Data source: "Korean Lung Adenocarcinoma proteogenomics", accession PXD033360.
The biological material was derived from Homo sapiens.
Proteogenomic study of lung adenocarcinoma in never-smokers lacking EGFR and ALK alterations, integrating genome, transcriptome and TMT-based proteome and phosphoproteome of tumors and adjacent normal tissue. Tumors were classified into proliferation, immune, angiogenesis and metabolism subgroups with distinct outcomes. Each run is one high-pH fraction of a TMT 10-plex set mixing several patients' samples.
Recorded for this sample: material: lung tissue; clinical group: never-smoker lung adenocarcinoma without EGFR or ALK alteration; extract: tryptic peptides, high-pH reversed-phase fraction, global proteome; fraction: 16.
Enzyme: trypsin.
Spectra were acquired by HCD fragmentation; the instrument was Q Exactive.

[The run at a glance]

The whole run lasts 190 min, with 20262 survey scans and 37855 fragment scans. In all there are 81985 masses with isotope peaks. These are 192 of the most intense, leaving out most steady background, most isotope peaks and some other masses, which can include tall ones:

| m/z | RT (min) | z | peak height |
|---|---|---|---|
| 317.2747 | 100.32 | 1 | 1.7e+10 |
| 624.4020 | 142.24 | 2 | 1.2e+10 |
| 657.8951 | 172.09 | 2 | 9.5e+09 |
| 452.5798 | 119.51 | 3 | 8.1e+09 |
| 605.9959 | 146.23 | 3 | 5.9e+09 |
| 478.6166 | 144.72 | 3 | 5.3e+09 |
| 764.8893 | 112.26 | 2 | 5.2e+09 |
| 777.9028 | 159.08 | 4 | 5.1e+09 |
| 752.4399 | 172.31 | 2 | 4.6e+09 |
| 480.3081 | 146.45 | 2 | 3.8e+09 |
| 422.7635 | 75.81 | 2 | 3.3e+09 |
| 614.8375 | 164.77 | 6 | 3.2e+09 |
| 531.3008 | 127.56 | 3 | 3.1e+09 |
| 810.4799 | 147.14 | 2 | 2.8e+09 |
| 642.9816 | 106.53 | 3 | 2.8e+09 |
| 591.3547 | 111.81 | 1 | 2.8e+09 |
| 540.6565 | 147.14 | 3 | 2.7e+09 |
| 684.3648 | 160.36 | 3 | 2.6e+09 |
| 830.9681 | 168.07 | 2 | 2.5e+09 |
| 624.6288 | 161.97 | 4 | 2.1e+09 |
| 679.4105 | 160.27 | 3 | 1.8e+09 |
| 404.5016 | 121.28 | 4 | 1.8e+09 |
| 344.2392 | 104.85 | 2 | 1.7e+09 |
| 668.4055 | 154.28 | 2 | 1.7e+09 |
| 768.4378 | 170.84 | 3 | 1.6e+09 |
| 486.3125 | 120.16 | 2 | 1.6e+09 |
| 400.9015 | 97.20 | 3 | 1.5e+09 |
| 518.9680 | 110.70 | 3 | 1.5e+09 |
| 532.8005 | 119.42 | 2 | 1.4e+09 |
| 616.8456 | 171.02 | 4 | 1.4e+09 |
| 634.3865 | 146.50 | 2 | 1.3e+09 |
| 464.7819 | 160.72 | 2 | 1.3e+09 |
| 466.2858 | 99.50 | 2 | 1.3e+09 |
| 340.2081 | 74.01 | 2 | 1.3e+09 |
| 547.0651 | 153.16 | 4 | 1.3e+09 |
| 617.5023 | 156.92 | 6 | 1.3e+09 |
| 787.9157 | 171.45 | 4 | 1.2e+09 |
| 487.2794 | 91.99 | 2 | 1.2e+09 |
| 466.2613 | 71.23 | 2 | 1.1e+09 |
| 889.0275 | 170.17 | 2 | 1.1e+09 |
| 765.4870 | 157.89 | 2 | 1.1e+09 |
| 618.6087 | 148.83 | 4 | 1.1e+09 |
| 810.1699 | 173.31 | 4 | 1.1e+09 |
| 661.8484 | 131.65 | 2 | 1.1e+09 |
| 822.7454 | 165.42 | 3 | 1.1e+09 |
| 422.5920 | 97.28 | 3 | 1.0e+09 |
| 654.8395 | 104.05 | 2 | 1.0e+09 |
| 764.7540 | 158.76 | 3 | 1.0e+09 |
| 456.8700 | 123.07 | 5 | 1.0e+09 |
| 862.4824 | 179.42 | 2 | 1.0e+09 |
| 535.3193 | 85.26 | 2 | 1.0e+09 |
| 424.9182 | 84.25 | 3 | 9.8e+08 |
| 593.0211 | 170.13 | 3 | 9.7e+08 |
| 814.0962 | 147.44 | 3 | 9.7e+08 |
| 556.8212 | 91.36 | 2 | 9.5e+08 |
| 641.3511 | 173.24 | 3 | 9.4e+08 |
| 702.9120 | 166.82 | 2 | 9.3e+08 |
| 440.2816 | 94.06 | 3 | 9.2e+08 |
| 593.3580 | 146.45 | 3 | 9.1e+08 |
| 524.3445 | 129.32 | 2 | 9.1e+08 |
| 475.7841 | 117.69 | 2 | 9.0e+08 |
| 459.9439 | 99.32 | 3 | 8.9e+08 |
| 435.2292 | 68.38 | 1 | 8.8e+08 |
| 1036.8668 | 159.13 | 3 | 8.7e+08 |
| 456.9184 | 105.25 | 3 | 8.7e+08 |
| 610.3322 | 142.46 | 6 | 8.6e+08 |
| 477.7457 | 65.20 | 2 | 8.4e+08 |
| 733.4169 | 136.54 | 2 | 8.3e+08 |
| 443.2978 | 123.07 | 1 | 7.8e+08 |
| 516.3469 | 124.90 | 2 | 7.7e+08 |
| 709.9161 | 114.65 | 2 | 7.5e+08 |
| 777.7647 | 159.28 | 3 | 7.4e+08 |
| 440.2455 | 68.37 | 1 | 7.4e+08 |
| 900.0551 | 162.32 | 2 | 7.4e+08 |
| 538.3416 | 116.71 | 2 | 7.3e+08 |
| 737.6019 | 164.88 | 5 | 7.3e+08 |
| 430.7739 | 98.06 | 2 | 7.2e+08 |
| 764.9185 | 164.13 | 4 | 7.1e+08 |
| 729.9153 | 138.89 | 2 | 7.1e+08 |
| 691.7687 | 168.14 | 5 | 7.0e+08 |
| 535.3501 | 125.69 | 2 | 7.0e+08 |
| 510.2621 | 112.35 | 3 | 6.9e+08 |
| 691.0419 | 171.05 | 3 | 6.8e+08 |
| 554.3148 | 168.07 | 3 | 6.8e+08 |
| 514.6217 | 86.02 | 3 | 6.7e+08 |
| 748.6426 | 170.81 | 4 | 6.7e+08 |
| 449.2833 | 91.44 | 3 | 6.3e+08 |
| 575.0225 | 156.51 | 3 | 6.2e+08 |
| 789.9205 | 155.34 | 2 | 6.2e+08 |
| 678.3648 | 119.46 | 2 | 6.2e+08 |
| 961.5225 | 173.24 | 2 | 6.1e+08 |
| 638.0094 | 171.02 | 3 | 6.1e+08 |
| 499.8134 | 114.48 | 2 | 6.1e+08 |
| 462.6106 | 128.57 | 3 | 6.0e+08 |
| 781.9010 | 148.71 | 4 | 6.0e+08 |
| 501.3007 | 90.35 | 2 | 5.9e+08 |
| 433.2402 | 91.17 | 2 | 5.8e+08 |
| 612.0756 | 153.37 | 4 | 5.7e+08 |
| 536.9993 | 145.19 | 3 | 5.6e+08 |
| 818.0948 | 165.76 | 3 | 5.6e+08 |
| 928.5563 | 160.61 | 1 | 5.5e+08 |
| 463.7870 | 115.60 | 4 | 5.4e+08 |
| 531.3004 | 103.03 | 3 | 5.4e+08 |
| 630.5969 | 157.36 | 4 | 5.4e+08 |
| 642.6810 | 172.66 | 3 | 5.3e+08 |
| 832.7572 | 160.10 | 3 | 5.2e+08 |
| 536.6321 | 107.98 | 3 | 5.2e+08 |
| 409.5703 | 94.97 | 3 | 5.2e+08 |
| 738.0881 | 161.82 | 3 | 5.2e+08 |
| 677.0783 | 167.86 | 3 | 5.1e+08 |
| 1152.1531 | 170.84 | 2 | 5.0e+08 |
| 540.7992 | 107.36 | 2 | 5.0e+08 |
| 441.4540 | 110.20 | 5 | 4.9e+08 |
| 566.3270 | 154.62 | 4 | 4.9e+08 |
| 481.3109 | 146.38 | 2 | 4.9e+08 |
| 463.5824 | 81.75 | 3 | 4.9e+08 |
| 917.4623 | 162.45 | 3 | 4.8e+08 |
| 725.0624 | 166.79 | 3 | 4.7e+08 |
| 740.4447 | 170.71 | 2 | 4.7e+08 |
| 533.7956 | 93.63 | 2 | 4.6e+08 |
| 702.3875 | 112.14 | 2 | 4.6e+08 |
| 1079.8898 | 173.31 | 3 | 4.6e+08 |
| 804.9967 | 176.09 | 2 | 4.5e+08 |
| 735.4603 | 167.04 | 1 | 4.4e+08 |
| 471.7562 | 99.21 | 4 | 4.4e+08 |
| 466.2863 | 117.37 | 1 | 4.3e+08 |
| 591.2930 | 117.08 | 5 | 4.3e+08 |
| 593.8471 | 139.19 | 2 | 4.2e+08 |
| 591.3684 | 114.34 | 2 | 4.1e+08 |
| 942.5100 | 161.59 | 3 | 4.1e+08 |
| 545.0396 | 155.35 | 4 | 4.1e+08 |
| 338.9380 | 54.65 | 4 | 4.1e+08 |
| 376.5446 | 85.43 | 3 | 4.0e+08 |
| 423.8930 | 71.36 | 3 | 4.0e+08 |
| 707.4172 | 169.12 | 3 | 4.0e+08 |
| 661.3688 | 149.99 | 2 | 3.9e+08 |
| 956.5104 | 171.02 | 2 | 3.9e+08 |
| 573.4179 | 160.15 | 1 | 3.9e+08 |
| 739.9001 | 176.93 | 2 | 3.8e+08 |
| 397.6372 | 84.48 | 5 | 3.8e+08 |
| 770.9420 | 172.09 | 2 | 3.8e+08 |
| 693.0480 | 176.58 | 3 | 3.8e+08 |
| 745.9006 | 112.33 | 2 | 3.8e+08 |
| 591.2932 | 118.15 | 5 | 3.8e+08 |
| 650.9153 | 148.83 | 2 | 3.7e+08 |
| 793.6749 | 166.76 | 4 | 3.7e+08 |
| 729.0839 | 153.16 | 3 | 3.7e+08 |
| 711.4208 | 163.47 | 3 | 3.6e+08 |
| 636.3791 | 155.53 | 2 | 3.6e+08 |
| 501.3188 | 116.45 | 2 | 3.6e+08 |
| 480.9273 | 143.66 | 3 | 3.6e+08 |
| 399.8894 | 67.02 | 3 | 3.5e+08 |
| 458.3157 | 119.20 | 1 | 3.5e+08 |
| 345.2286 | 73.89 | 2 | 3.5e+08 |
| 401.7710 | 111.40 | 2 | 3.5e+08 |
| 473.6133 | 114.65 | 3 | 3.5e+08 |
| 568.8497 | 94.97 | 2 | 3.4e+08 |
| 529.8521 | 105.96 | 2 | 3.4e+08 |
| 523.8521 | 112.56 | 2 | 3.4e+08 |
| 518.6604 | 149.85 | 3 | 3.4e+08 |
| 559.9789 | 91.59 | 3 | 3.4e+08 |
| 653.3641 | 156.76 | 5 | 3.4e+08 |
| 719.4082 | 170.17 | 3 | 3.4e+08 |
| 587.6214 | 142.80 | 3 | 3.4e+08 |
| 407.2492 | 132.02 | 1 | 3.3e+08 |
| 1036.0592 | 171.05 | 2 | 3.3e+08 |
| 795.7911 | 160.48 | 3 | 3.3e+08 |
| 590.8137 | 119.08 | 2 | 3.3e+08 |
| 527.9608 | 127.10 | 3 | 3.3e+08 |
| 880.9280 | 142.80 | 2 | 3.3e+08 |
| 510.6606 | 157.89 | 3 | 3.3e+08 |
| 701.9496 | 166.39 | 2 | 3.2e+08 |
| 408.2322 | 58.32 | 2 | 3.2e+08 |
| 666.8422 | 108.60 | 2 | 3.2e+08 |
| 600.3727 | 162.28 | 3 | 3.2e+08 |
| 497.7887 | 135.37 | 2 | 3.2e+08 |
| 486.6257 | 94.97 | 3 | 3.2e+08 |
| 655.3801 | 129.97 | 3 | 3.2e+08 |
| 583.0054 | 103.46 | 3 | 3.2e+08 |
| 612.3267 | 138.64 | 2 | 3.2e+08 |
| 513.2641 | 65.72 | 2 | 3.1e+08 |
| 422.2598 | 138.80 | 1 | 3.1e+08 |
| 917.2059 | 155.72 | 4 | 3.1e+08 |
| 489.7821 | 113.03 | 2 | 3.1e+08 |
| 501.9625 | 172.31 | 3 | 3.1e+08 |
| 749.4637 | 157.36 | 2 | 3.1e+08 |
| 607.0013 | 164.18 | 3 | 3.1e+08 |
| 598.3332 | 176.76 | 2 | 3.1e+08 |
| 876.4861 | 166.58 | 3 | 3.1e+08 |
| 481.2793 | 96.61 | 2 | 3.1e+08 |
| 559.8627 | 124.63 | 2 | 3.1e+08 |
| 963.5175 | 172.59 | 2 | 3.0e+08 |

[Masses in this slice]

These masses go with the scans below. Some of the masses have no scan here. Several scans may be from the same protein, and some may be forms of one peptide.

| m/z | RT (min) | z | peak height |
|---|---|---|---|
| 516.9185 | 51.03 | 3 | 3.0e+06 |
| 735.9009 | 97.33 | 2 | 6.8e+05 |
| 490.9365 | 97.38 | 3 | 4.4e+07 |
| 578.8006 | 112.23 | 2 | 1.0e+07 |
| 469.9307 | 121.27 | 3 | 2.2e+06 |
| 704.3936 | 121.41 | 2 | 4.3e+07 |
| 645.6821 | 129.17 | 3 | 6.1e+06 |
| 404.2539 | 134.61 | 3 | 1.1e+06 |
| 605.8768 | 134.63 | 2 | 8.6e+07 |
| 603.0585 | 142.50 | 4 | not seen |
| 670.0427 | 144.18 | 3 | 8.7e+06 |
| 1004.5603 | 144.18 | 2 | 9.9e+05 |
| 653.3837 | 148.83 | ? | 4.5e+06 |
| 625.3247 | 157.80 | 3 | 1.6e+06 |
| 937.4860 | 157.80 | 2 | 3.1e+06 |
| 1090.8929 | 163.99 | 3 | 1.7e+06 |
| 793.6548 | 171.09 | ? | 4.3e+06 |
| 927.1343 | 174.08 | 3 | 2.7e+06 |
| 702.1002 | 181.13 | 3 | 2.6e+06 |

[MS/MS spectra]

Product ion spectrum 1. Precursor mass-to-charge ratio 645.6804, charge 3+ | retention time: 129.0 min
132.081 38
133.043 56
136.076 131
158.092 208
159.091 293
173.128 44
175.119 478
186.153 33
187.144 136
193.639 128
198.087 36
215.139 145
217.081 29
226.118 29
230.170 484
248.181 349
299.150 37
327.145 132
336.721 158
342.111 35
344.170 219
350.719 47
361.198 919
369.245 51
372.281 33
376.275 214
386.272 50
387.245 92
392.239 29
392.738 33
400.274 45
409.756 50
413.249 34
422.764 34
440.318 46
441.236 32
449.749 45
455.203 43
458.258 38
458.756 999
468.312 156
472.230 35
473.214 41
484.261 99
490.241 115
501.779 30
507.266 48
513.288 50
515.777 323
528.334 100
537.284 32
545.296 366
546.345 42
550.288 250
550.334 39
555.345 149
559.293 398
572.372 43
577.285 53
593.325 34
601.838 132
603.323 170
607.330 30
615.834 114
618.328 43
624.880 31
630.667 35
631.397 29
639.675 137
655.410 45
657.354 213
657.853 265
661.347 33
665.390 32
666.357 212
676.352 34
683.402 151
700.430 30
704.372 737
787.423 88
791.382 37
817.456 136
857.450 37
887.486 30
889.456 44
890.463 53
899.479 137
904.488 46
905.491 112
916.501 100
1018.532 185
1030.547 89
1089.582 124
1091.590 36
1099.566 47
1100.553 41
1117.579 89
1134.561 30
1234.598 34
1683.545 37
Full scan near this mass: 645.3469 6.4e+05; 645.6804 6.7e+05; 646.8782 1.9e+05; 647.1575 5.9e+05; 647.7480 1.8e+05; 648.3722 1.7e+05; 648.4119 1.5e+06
Peak identities: y1 +R = 175.119, y2 +W = 361.198, y3 +E = 490.241, y4 +L = 603.323, y5 +T = 704.372, y6 +I = 817.456, y7 +S = 904.488, y8 +N = 1018.532, y10 +TD = 1234.598, b1 +[+229.1629]-R = 386.272, b1^2+ = 193.639, b3 +VS = 572.372, b4 +Q = 700.430, b4^2+ = 350.719, b6 +TD = 916.501, b6^2+ = 458.756, b7 +N = 1030.547, b7^2+ = 515.777, b8 +S = 1117.579, b8^2+ = 559.293, b9^2+ +I = 615.834, b10^2+ +T = 666.357, b12^2+ +LE = 787.423, y1-NH3 = 158.092, y2-NH3 = 344.170, y3-H2O = 472.230, y3-NH3 = 473.214, b2-NH3 = 468.312, b3-NH3 = 555.345, b4-NH3 = 683.402, b5-H2O^2+ = 392.239, b6-NH3 = 899.479, b6-H2O^2+ = 449.749, b7-NH3^2+ = 507.266, b8-H2O = 1099.566, b8-NH3 = 1100.553, b8-H2O^2+ = 550.288, b10-H2O^2+ = 657.354, a8 = 1089.582, precursor-NH3^3+ = 639.675, int(IT-CO) = 187.144, int(IT) = 215.139, int(TD) = 217.081, W immonium = 159.091, intact tag = 230.170, b5-H2O^2+ isotope = 392.738, b10-H2O^2+ isotope = 657.853, y7 isotope = 905.491
Peptide candidates:
* [+229.1629]-RVSQTDNSITLEWR picked at isotope +1	99%
Source protein: Tenascin (TNC, P24821)

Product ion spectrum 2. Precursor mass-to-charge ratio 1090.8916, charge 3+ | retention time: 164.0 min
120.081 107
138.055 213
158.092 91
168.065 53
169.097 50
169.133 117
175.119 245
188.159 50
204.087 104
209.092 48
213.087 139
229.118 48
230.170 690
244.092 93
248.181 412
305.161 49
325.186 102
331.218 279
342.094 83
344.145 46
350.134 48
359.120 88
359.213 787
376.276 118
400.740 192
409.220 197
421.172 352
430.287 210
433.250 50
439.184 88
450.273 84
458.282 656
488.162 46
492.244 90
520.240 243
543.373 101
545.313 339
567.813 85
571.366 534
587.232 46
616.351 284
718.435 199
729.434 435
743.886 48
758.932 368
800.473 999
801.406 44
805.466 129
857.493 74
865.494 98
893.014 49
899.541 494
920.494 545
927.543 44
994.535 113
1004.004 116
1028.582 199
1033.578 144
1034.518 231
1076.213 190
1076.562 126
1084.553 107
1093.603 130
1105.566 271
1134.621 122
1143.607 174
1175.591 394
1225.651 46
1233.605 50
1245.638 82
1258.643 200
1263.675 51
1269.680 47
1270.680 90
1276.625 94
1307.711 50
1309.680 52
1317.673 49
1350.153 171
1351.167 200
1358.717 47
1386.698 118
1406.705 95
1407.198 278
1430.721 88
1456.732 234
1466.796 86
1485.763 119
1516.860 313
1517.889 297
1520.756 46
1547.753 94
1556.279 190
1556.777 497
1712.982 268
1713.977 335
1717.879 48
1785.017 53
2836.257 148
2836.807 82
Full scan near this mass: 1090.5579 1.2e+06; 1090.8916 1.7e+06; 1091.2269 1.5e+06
Peak identities: y1 +R = 175.119, y3 +SF = 409.220, y10 = 1105.566, y18^2+ = 1004.004, y21^2+ +ITE = 1175.591, y23^2+ +SD = 1276.625, y24^2+ +F = 1350.153, y25^2+ +I = 1406.705, b1 +[+229.1629]-E = 359.213, b2 +V = 458.282, b3 +I = 571.366, b4 +F = 718.435, b5 +S = 805.466, b6 +D = 920.494, b7 +I = 1033.578, b8 +T = 1134.621, b9 +E = 1263.675, y1-NH3 = 158.092, y2-NH3 = 305.161, y12-NH3 = 1430.721, b14-H2O = 1717.879, a1 = 331.218, a2 = 430.287, a3 = 543.373, precursor-H2O^3+ = 1084.553, int(FSD) = 350.134, F immonium = 120.081, intact tag = 230.170, y25^2+ isotope = 1407.198
Peptide candidates:
* [+229.1629]-EVIFSDITENSATVSWRAPTAQVESFR picked at isotope +1	99%
Source protein: Tenascin (TNC, P24821)

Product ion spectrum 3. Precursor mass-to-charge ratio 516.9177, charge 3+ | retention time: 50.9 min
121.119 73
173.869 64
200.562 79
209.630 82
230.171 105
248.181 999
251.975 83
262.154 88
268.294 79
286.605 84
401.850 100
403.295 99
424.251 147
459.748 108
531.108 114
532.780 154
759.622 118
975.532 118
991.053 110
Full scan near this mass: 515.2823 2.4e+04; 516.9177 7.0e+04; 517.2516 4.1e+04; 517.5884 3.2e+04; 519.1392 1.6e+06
Peak identities: none made
Peptide candidates: unassigned

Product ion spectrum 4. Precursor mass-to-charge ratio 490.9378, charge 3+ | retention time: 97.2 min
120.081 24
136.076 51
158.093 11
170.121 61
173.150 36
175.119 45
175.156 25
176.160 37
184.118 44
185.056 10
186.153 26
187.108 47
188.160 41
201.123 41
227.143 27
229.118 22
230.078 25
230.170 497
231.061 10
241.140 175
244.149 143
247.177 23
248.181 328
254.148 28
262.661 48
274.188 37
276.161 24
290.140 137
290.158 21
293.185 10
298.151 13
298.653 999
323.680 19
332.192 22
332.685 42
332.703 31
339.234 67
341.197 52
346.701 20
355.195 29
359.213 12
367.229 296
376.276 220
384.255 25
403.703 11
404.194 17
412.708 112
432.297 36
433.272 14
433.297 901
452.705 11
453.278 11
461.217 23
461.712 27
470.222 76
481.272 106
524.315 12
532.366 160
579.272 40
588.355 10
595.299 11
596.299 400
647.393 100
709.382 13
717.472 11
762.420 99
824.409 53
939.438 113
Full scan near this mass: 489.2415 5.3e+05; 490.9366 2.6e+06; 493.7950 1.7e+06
Peak identities: y1 +K[+229.1629] = 376.276, y2 +G = 433.297, y3 +V = 532.366, y4 +D = 647.393, y5 +D = 762.420, b1 +[+229.1629]-H = 367.229, b1^2+ = 184.118, b2 +N = 481.272, b2^2+ = 241.140, b3 +D = 596.299, b3^2+ = 298.653, b4 +L = 709.382, b4^2+ = 355.195, b5 +D = 824.409, b5^2+ = 412.708, b6 +D = 939.438, b6^2+ = 470.222, b3-NH3 = 579.272, b3-NH3^2+ = 290.140, b5-H2O^2+ = 403.703, b5-NH3^2+ = 404.194, b6-H2O^2+ = 461.217, b6-NH3^2+ = 461.712, a1 = 339.234, a2 = 453.278, int(DL-CO) = 201.123, int(DL) = 229.118, int(ND) = 230.078, int(DD) = 231.061, intact tag = 230.170
Peptide candidates:
* [+229.1629]-HNDLDDVGK[+229.1629]	99%
Source protein: Alanine--tRNA ligase, cytoplasmic (AARS1, P49588)

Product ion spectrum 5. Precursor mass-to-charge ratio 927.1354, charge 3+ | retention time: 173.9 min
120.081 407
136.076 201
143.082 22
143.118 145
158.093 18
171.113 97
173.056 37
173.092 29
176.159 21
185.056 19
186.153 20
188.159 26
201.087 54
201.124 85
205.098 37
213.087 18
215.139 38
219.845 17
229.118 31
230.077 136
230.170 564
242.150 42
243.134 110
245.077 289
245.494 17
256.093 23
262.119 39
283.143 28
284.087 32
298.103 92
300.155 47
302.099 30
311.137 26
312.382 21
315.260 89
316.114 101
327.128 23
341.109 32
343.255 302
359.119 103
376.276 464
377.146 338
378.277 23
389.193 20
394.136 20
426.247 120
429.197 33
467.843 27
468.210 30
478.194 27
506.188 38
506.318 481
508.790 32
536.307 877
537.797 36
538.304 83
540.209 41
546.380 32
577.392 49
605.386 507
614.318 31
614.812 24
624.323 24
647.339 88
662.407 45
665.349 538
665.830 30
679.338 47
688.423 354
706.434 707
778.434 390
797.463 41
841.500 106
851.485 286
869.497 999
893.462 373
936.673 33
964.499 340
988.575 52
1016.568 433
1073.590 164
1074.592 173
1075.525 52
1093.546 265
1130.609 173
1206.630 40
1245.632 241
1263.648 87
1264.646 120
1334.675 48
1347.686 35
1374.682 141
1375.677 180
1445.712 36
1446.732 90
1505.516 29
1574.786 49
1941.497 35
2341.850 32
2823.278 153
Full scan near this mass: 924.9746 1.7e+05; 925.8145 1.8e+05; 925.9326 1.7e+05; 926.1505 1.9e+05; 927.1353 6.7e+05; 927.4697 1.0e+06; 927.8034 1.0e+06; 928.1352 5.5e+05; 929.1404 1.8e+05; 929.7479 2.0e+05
Peak identities: y1 +K[+229.1629] = 376.276, y2 +C[+57.0215] = 536.307, y3 +E = 665.349, y4 +L = 778.434, y5 +D = 893.462, y6 +A = 964.499, y7 +E = 1093.546, y8 +L = 1206.630, y9 +G = 1263.648, y10 +A = 1334.675, b1 +[+229.1629]-L = 343.255, b2 +Y = 506.318, b3 +V = 605.386, b4 +T = 706.434, b5 +Y = 869.497, b6 +F = 1016.568, b7 +G = 1073.590, b8 +G = 1130.609, b9 +D = 1245.632, b10 +E = 1374.682, b11 +A = 1445.712, y3-H2O = 647.339, y7-H2O = 1075.525, b4-H2O = 688.423, b5-H2O = 851.485, a1 = 315.260, a3 = 577.392, a5 = 841.500, a6 = 988.575, int(AA) = 143.082, int(GL-CO) = 143.118, int(GL) = 171.113, int(GD) = 173.056, int(EA-CO) = 173.092, int(EA) = 201.087, int(VT) = 201.124, int(FG) = 205.098, int(LE-CO) = 215.139, int(DL) = 229.118, int(GGD) = 230.077, int(AGL) = 242.150, int(LE) = 243.134, int(DE) = 245.077, int(FGG) = 262.119, int(YF-CO) = 283.143, int(GDE-H2O) = 284.087, int(DEA-H2O) = 298.103, int(GLE) = 300.155, int(GDE) = 302.099, int(YF) = 311.137, int(DEA) = 316.114, int(GGDE) = 359.119, int(FGGD) = 377.146, int(LEAD) = 429.197, F immonium = 120.081, Y immonium = 136.076, intact tag = 230.170, b7 isotope = 1074.592, y9 isotope = 1264.646, b10 isotope = 1375.677
Peptide candidates:
* [+229.1629]-LYVTYFGGDEAAGLEADLEC[+57.0215]K[+229.1629]	99%
Source protein: Alanine--tRNA ligase, cytoplasmic (AARS1, P49588)

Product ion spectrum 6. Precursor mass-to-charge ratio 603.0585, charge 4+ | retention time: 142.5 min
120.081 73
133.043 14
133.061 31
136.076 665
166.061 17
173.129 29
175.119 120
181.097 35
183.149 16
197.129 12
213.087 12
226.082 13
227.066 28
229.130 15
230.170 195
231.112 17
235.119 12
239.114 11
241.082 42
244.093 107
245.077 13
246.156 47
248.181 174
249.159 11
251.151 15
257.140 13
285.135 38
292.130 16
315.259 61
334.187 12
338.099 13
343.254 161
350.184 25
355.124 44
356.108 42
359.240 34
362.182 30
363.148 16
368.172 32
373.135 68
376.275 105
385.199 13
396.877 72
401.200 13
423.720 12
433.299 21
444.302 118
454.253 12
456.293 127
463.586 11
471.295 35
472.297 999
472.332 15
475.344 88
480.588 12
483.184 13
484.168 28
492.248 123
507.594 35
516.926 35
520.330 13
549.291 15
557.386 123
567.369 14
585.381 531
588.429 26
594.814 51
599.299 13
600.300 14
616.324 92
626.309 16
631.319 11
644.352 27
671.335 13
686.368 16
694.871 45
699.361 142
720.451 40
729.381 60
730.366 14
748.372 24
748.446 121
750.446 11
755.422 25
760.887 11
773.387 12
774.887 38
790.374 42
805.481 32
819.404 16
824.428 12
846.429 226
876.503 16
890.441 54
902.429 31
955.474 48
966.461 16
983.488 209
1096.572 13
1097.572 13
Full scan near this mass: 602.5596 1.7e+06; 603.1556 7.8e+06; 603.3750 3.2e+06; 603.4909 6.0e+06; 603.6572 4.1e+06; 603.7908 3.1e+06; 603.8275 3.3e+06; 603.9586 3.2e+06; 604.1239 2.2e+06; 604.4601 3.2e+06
Peak identities: y1 +R = 175.119, y2 +A = 246.156, y3 +L = 359.240, y4 +P = 456.293, y5 +C[+57.0215] = 616.324, b1 +[+229.1629]-L = 343.254, b2 +E = 472.297, b3 +I = 585.381, b4 +Y = 748.446, b5 +Q = 876.503, y2-NH3 = 229.130, y5-NH3 = 599.299, y6-CH4SO = 699.361, y7-CH4SO = 846.429, y8-CH4SO = 983.488, y9-CH4SO = 1096.572, b3-H2O = 567.369, a1 = 315.259, a2 = 444.302, a3 = 557.386, a4 = 720.451, int(ED-H2O) = 227.066, int(DQ) = 244.093, int(ED) = 245.077, int(IH) = 251.151, int(HF-CO) = 257.140, int(HF) = 285.135, int(YQ) = 292.130, int(QED-H2O) = 355.124, int(QED) = 373.135, F immonium = 120.081, C(cam) immonium = 133.043, Y immonium = 136.076, intact tag = 230.170, y5-NH3 isotope = 600.300, y9-CH4SO isotope = 1097.572
Peptide candidates:
* [+229.1629]-LEIYQEDQIHFM[+15.9949]C[+57.0215]PLAR picked at isotope +1	90%
Source protein: Testis-expressed protein 264 (TEX264, Q9Y6I9)

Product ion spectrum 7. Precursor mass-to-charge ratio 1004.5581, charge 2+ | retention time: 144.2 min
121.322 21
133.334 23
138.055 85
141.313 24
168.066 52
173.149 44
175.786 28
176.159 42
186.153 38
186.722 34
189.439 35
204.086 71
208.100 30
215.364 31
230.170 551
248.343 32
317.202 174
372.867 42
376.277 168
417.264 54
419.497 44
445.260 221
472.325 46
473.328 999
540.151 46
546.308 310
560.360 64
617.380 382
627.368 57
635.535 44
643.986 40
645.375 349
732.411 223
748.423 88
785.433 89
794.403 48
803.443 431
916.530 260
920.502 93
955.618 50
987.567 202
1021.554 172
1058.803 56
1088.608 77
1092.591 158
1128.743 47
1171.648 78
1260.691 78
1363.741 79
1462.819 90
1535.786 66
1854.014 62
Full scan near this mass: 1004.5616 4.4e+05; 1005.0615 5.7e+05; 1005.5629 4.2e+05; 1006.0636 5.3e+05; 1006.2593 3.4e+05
Peak identities: y1 +K[+229.1629] = 376.277, y2 +P = 473.328, y3 +S = 560.360, y4 +G = 617.380, y5 +M = 748.423, y7 +TA = 920.502, y8 +T = 1021.554, y9 +A = 1092.591, y12 +SAI = 1363.741, y13 +V = 1462.819, b1 +[+229.1629]-S = 317.202, b2 +Q = 445.260, b3 +T = 546.308, b4 +V = 645.375, b5 +S = 732.411, b6 +A = 803.443, b7 +I = 916.530, b8 +A = 987.567, b9 +T = 1088.608, b11 +TA = 1260.691, b14 +MGS = 1535.786, b4-H2O = 627.368, b6-H2O = 785.433, b10-H2O = 1171.648, a2 = 417.264, intact tag = 230.170
Peptide candidates:
* [+229.1629]-SQTVSAIATTAMGSPK[+229.1629]	99%
Source protein: Tenascin (TNC, P24821)

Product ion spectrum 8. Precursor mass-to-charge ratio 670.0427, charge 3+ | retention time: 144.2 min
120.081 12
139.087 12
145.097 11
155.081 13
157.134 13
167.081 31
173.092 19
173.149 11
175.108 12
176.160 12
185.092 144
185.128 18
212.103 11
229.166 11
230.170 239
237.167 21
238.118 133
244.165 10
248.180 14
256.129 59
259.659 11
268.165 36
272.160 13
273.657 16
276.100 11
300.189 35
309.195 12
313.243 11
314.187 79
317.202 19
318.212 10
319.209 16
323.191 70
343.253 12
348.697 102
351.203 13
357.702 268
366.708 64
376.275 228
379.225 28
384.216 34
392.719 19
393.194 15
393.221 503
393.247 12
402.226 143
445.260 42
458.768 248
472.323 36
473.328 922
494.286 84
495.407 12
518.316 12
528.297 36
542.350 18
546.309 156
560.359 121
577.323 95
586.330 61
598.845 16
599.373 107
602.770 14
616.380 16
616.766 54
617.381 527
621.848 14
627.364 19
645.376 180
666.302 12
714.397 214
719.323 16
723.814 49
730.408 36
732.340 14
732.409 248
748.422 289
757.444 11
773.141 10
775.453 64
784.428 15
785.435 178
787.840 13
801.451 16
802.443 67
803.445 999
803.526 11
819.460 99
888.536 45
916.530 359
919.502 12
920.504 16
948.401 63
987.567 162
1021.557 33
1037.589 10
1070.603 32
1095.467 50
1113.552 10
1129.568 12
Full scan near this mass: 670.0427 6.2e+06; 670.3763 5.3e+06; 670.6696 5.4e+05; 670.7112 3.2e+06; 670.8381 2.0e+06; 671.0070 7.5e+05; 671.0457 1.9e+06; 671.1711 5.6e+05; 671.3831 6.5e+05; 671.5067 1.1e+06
Same neutral mass as scan 7, in a different charge state and at about the same time. Shared peaks include that scan's b8, y1, y2, y3, y4, y5, y7 and y8.
Peak identities: y1 +K[+229.1629] = 376.275, y2 +P = 473.328, y2^2+ = 237.167, y3 +S = 560.359, y4 +G = 617.381, y4^2+ = 309.195, y5 +M = 748.422, y6 +A = 819.460, y7 +T = 920.504, y8 +T = 1021.557, b1 +[+229.1629]-S = 317.202, b2 +Q = 445.260, b3 +T = 546.309, b4 +V = 645.376, b5 +S = 732.409, b6 +A = 803.445, b7 +I = 916.530, b8 +A = 987.567, y3-H2O = 542.350, y4-H2O = 599.373, y4-H2O^2+ = 300.189, y5-H2O = 730.408, y6-H2O = 801.451, b3-H2O = 528.297, b4-H2O = 627.364, b5-H2O = 714.397, b6-H2O = 785.435, b9-H2O = 1070.603, a3 = 518.316, a6 = 775.453, a7 = 888.536, int(AT-CO) = 145.097, int(AT-H2O) = 155.081, int(AI-CO) = 157.134, int(SP-H2O) = 167.081, int(AT) = 173.092, int(SP) = 185.092, int(AI) = 185.128, int(SAI) = 272.160, int(MGS) = 276.100, intact tag = 230.170
Peptide candidates:
* [+229.1629]-SQTVSAIATTAMGSPK[+229.1629]	99%
Source protein: Tenascin (TNC, P24821)

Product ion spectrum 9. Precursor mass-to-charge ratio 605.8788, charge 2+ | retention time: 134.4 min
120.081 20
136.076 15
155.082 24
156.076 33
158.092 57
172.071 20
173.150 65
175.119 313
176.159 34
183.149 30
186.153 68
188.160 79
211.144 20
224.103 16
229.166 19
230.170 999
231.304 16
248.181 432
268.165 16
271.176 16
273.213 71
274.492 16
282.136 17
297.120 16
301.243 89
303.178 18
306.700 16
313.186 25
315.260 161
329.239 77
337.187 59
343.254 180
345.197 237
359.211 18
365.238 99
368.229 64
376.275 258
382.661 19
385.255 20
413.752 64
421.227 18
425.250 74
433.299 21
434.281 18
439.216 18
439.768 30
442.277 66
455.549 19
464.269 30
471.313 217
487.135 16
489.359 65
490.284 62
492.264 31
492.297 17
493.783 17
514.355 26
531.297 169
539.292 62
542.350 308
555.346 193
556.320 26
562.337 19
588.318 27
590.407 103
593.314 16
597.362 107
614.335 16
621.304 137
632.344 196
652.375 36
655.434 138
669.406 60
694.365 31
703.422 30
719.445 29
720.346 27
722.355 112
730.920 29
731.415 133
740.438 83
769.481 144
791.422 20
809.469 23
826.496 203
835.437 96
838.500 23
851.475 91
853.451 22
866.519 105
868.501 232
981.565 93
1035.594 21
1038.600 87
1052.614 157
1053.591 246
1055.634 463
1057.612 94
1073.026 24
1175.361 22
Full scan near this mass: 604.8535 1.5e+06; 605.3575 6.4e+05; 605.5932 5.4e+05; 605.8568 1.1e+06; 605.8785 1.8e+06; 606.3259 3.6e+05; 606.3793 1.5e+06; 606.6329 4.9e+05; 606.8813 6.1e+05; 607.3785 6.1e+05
Peak identities: y1 +R = 175.119, y3 +PL = 385.255, y4 +G = 442.277, y5 +N = 556.320, y6 +L = 669.406, y7 +A = 740.438, y8 +Q = 868.501, b1 +[+229.1629]-I = 343.254, b2 +Q = 471.313, b3 +A = 542.350, b4 +L = 655.434, b5 +N = 769.481, b6 +G = 826.496, y1-NH3 = 158.092, y2-NH3 = 271.176, y3-NH3 = 368.229, y4-NH3 = 425.250, y5-NH3 = 539.292, y6-NH3 = 652.375, y8-NH3 = 851.475, b6-NH3 = 809.469, a1 = 315.260, a3 = 514.355, precursor-NH3^2+ = 597.362, int(GPL) = 268.165, int(QAL) = 313.186, intact tag = 230.170
Peptide candidates:
* [+229.1629]-IQALNGPLR	99%
Source protein: Tenascin (TNC, P24821)

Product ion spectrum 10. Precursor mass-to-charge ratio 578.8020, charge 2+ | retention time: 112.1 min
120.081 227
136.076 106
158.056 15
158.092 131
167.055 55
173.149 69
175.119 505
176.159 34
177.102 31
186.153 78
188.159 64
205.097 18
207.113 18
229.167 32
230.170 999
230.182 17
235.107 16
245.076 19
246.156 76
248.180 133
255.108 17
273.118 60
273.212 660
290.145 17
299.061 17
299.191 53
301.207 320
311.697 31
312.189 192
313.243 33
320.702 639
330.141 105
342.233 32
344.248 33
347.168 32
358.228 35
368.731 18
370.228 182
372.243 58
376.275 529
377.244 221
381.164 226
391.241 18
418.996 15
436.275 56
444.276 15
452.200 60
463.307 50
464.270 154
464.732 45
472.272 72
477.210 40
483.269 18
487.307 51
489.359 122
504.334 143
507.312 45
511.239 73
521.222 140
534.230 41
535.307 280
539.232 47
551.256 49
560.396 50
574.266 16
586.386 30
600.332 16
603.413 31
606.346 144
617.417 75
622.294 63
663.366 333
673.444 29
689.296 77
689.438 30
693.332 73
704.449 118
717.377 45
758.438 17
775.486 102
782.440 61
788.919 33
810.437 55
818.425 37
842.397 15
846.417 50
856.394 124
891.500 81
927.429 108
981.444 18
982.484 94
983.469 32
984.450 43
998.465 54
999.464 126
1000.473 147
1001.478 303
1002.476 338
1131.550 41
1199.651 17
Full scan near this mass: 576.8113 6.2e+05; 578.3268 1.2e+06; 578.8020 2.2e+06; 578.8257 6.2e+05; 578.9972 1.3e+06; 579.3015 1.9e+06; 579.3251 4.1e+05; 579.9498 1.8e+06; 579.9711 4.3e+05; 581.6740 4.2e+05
Peak identities: y1 +R = 175.119, y2 +D = 290.145, y3 +G = 347.168, y5 +GF = 551.256, y6 +A = 622.294, y7 +A = 693.332, y8 +Y = 856.394, b1 +[+229.1629]-A = 301.207, b2 +Y = 464.270, b3 +A = 535.307, b4 +A = 606.346, b5 +G = 663.366, b6 +F = 810.437, b8 +GD = 982.484, y1-NH3 = 158.092, y2-NH3 = 273.118, y3-NH3 = 330.141, y4-NH3 = 477.210, y5-NH3 = 534.230, a1 = 273.212, a2 = 436.275, a3 = 507.312, a6 = 782.440, F immonium = 120.081, Y immonium = 136.076, intact tag = 230.170
Peptide candidates:
* [+229.1629]-AYAAGFGDR	99%
Source protein: Tenascin (TNC, P24821)

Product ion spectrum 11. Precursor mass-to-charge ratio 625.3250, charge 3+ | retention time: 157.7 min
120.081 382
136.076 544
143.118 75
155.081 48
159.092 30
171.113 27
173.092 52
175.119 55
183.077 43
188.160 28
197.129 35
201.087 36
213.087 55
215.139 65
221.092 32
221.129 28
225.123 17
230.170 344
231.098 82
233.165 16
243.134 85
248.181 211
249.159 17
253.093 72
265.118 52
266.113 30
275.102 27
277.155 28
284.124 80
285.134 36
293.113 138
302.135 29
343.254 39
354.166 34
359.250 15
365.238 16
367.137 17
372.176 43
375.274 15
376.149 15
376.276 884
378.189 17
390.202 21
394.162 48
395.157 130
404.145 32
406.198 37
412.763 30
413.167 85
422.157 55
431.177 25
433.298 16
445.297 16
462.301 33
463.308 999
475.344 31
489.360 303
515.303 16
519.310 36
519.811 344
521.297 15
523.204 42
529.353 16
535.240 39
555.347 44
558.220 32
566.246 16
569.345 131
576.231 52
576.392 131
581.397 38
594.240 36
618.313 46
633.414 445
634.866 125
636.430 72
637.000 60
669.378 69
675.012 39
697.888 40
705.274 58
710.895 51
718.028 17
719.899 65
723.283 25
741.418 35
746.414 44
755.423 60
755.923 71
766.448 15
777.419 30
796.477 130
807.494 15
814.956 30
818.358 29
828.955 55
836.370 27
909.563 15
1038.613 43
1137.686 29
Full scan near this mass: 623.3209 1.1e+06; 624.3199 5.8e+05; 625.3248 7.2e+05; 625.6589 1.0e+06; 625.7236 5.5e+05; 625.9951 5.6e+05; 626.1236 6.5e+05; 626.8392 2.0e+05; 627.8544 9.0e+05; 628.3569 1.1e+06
Peak identities: y1 +K[+229.1629] = 376.276, y2 +S = 463.308, y3 +I = 576.392, y4 +G = 633.414, y5 +Y = 796.477, y6 +L = 909.563, y7 +E = 1038.613, y7^2+ = 519.811, b2 +EA = 201.087, b3 +T = 302.135, b4 +E = 431.177, b5 +Y = 594.240, b6 +E = 723.283, b7 +I = 836.370, y1-NH3 = 359.250, y2-H2O = 445.297, b2-H2O = 183.077, b3-H2O = 284.124, b4-H2O = 413.167, b5-H2O = 576.231, b6-H2O = 705.274, b7-H2O = 818.358, a2 = 173.092, a5 = 566.246, int(GI-CO) = 143.118, int(GI) = 171.113, int(TE-H2O) = 213.087, int(EI-CO) = 215.139, int(YG) = 221.092, int(EI-H2O) = 225.123, int(TE) = 231.098, int(EI) = 243.134, int(LY-CO) = 249.159, int(EY-CO) = 265.118, int(EY-H2O) = 275.102, int(LY) = 277.155, int(EY) = 293.113, int(EIE-H2O) = 354.166, int(EIE) = 372.176, int(TEY-H2O) = 376.149, int(TEY) = 394.162, int(EYE-H2O) = 404.145, int(YEI) = 406.198, int(EYE) = 422.157, int(TEYE) = 523.204, int(EYEI) = 535.240, Y immonium = 136.076, intact tag = 230.170
Peptide candidates:
* EATEYEIELYGISK[+229.1629]	99%
Source protein: Tenascin (TNC, P24821)

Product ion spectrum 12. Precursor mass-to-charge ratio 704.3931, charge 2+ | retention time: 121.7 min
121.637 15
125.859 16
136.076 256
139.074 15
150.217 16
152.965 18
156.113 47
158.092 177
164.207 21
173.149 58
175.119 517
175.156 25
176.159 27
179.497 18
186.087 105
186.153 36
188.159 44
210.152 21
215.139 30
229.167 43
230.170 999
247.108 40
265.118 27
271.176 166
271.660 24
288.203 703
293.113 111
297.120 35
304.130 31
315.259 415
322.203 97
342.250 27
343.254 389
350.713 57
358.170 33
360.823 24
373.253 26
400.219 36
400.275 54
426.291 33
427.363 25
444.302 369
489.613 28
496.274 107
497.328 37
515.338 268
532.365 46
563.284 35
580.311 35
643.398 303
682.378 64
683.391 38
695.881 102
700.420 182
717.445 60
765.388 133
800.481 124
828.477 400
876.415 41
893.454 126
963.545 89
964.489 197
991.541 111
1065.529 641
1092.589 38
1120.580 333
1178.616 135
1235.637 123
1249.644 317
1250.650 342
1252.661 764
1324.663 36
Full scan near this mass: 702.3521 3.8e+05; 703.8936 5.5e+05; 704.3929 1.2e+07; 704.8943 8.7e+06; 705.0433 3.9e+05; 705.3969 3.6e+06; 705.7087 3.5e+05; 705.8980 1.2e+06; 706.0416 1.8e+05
Peak identities: y1 +R = 175.119, y2 +L = 288.203, y4 +YE = 580.311, y6 +GQ = 765.388, y7 +Q = 893.454, y8 +A = 964.489, y9 +T = 1065.529, b1 +[+229.1629]-I = 343.254, b2 +T = 444.302, b3 +A = 515.338, b4 +Q = 643.398, b5 +G = 700.420, b6 +Q = 828.477, b7 +Y = 991.541, b8 +E = 1120.580, y1-NH3 = 158.092, y2-NH3 = 271.176, y3-NH3 = 400.219, y4-NH3 = 563.284, y7-NH3 = 876.415, b2-H2O = 426.291, b3-H2O = 497.328, b5-NH3 = 683.391, a1 = 315.259, a6 = 800.481, a7 = 963.545, a8 = 1092.589, precursor-NH3^2+ = 695.881, int(QG) = 186.087, int(YE-CO) = 265.118, int(YE) = 293.113, int(TAQG) = 358.170, Y immonium = 136.076, intact tag = 230.170
Peptide candidates:
* [+229.1629]-ITAQGQYELR	99%
Source protein: Tenascin (TNC, P24821)

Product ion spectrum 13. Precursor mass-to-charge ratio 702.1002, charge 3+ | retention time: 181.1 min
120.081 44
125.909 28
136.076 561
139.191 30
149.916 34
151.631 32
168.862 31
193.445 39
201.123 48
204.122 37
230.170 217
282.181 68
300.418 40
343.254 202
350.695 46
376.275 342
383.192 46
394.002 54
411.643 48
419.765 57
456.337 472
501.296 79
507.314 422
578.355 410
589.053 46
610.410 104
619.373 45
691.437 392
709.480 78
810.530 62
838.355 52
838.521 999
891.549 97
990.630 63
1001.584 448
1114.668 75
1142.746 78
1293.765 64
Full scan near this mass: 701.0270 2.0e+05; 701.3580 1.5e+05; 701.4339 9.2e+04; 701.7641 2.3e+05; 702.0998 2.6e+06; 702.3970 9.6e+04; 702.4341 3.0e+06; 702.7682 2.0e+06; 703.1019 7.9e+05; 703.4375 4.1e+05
Peak identities: y1 +K[+229.1629] = 376.275, y2 +M = 507.314, y3 +A = 578.355, y4 +I = 691.437, y6 +SI = 891.549, y7 +V = 990.630, b1 +[+229.1629]-L = 343.254, b2 +I = 456.337, b4 +PG = 610.410, b5 +V = 709.480, b6 +E = 838.521, b7 +Y = 1001.584, b8 +L = 1114.668, a6 = 810.530, int(SI) = 201.123, int(PGVE) = 383.192, Y immonium = 136.076, intact tag = 230.170
Peptide candidates:
* [+229.1629]-LIPGVEYLVSIIAMK[+229.1629]	99%
Source protein: Tenascin (TNC, P24821)

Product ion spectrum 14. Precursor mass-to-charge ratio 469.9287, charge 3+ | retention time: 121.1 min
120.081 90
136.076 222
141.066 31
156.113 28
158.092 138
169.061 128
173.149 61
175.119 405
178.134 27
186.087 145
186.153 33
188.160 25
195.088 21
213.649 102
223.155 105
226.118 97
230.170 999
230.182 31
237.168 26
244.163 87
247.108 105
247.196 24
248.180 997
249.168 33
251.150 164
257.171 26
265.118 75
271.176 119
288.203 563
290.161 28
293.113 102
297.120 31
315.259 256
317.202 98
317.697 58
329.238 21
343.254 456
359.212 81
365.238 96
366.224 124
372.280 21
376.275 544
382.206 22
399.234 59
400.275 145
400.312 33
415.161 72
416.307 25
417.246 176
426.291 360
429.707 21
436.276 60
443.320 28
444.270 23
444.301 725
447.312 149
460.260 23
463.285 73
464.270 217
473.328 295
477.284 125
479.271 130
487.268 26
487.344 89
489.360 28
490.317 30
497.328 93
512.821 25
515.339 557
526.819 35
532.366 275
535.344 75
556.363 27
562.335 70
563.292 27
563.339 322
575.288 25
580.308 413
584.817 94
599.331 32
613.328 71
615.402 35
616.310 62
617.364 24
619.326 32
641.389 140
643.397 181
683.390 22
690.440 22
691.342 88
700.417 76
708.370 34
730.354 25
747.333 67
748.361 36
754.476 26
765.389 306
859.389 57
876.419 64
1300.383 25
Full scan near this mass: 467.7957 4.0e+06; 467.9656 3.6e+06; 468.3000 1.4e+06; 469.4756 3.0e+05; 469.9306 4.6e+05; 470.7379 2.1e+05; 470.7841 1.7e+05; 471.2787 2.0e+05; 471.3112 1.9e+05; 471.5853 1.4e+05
The same neutral mass as scan 12, at another charge. Recurring here: that scan's b2, b3, b4, b5, y1, y2, y4 and y6.
Peak identities: y1 +R = 175.119, y2 +L = 288.203, y3 +E = 417.246, y4 +Y = 580.308, y5 +Q = 708.370, y6 +G = 765.389, b1 +[+229.1629]-I = 343.254, b2 +T = 444.301, b3 +A = 515.339, b4 +Q = 643.397, b5 +G = 700.417, y1-NH3 = 158.092, y2-NH3 = 271.176, y3-H2O = 399.234, y5-NH3 = 691.342, y6-NH3 = 748.361, y7-NH3 = 876.419, b2-H2O = 426.291, b3-H2O = 497.328, b5-NH3 = 683.390, a1 = 315.259, a2 = 416.307, a3 = 487.344, a4 = 615.402, int(QG) = 186.087, int(YE-CO) = 265.118, int(YE) = 293.113, Y immonium = 136.076, intact tag = 230.170
Peptide candidates:
* [+229.1629]-ITAQGQYELR	90%
Source protein: Tenascin (TNC, P24821)

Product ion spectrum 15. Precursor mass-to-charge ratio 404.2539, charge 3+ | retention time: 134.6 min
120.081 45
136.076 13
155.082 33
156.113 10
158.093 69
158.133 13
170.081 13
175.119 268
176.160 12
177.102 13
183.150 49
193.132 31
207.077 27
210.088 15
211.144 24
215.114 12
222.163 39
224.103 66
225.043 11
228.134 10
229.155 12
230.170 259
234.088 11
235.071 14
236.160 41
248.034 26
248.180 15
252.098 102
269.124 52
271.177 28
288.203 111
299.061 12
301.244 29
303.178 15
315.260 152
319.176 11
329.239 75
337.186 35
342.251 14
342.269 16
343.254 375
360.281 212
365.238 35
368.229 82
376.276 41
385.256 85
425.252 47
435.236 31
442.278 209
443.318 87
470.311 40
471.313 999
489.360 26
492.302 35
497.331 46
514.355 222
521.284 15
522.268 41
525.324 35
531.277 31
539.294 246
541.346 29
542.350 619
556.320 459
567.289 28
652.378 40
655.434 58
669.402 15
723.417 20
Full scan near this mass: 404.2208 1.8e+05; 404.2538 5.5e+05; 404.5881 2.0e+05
The same neutral mass as scan 9, at another charge and at about the same time. Recurring here: scan 9's b2, b3, b4, y1, y3, y4, y5 and y6.
Peak identities: y1 +R = 175.119, y2 +L = 288.203, y3 +P = 385.256, y3^2+ = 193.132, y4 +G = 442.278, y5 +N = 556.320, y6 +L = 669.402, b1 +[+229.1629]-I = 343.254, b2 +Q = 471.313, b3 +A = 542.350, b4 +L = 655.434, y1-NH3 = 158.093, y2-NH3 = 271.177, y3-NH3 = 368.229, y4-NH3 = 425.252, y5-NH3 = 539.294, y6-NH3 = 652.378, y7-NH3 = 723.417, b3-NH3 = 525.324, a1 = 315.260, a2 = 443.318, a3 = 514.355, int(GP) = 155.082, int(PL-CO) = 183.150, int(PL) = 211.144, int(LN) = 228.134, int(NGP) = 269.124, intact tag = 230.170
Peptide candidates:
* [+229.1629]-IQALNGPLR	99%
Source protein: Tenascin (TNC, P24821)

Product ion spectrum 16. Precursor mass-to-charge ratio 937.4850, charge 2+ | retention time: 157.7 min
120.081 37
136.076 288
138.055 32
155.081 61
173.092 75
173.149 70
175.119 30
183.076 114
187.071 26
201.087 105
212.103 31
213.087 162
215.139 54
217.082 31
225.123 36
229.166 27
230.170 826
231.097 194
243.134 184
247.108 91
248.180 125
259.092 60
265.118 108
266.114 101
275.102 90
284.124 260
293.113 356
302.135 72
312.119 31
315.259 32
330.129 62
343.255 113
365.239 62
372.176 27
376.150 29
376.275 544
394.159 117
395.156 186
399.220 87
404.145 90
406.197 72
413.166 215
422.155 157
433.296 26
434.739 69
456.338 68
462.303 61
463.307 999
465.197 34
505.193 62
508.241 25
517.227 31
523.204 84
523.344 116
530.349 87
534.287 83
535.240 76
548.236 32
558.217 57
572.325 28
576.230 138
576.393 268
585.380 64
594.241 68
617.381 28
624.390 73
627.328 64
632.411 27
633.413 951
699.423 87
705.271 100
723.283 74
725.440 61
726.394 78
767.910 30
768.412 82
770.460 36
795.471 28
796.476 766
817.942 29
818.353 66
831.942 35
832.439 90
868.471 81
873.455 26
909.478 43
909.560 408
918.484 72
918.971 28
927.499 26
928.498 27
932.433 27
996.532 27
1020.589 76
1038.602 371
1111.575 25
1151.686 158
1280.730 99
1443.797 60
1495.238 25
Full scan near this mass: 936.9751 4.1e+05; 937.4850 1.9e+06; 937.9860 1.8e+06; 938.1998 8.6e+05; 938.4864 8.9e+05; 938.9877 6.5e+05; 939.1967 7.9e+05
The same neutral mass as scan 11, at another charge and at about the same time. Recurring here: that scan's b6, y1, y2, y3, y4, y5, y6 and y7.
Peak identities: y1 +K[+229.1629] = 376.275, y2 +S = 463.307, y3 +I = 576.393, y4 +G = 633.413, y5 +Y = 796.476, y6 +L = 909.560, y7 +E = 1038.602, y8 +I = 1151.686, y9 +E = 1280.730, y10 +Y = 1443.797, b2 +EA = 201.087, b3 +T = 302.135, b5 +EY = 594.241, b6 +E = 723.283, y7-H2O = 1020.589, b2-H2O = 183.076, b3-H2O = 284.124, b4-H2O = 413.166, b5-H2O = 576.230, b6-H2O = 705.271, b7-H2O = 818.353, a2 = 173.092, int(TE-H2O) = 213.087, int(EI-CO) = 215.139, int(EI-H2O) = 225.123, int(TE) = 231.097, int(EI) = 243.134, int(EY-CO) = 265.118, int(EY-H2O) = 275.102, int(EY) = 293.113, int(EIE) = 372.176, int(TEY-H2O) = 376.150, int(TEY) = 394.159, int(EYE-H2O) = 404.145, int(YEI) = 406.197, int(EYE) = 422.155, int(ATEY) = 465.197, int(TEYE) = 523.204, int(EYEI) = 535.240, Y immonium = 136.076, intact tag = 230.170
Peptide candidates:
* EATEYEIELYGISK[+229.1629]	99%
Source protein: Tenascin (TNC, P24821)

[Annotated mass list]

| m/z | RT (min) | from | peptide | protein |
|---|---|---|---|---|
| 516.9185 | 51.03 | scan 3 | unknown | - |
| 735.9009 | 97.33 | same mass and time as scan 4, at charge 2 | [+229.1629]-HNDLDDVGK[+229.1629] | AARS1 |
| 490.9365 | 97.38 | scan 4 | [+229.1629]-HNDLDDVGK[+229.1629] | AARS1 |
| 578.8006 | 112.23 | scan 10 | [+229.1629]-AYAAGFGDR | TNC |
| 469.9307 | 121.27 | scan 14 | [+229.1629]-ITAQGQYELR | TNC |
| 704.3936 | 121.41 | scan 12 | [+229.1629]-ITAQGQYELR | TNC |
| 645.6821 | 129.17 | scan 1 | [+229.1629]-RVSQTDNSITLEWR picked at isotope +1 | TNC |
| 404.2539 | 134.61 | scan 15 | [+229.1629]-IQALNGPLR | TNC |
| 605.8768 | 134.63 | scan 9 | [+229.1629]-IQALNGPLR | TNC |
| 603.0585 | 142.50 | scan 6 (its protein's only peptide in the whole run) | [+229.1629]-LEIYQEDQIHFM[+15.9949]C[+57.0215]PLAR picked at isotope +1 | TEX264 (rests on one peptide) |
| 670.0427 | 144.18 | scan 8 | [+229.1629]-SQTVSAIATTAMGSPK[+229.1629] | TNC |
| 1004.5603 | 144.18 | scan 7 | [+229.1629]-SQTVSAIATTAMGSPK[+229.1629] | TNC |
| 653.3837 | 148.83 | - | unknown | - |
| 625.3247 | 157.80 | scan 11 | EATEYEIELYGISK[+229.1629] | TNC |
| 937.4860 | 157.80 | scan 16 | EATEYEIELYGISK[+229.1629] | TNC |
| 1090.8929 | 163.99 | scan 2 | [+229.1629]-EVIFSDITENSATVSWRAPTAQVESFR picked at isotope +1 | TNC |
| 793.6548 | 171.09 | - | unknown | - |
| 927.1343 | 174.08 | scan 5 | [+229.1629]-LYVTYFGGDEAAGLEADLEC[+57.0215]K[+229.1629] | AARS1 |
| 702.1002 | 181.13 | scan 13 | [+229.1629]-LIPGVEYLVSIIAMK[+229.1629] | TNC |

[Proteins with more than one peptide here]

- Scans 1, 2, 7, 8, 9, 10, 11, 12, 13, 14, 15 and 16: 8 peptides of Tenascin (TNC, P24821). These scans cover residues 901-914, 1682-1695, 1699-1741, 1769-1783, 1955-1963, 2042-2050 and 2064-2073 of its 2201 residues.
- Scans 4 and 5: 2 peptides of Alanine--tRNA ligase, cytoplasmic (AARS1, P49588). These scans cover residues 82-90 and 133-153 of its 968 residues.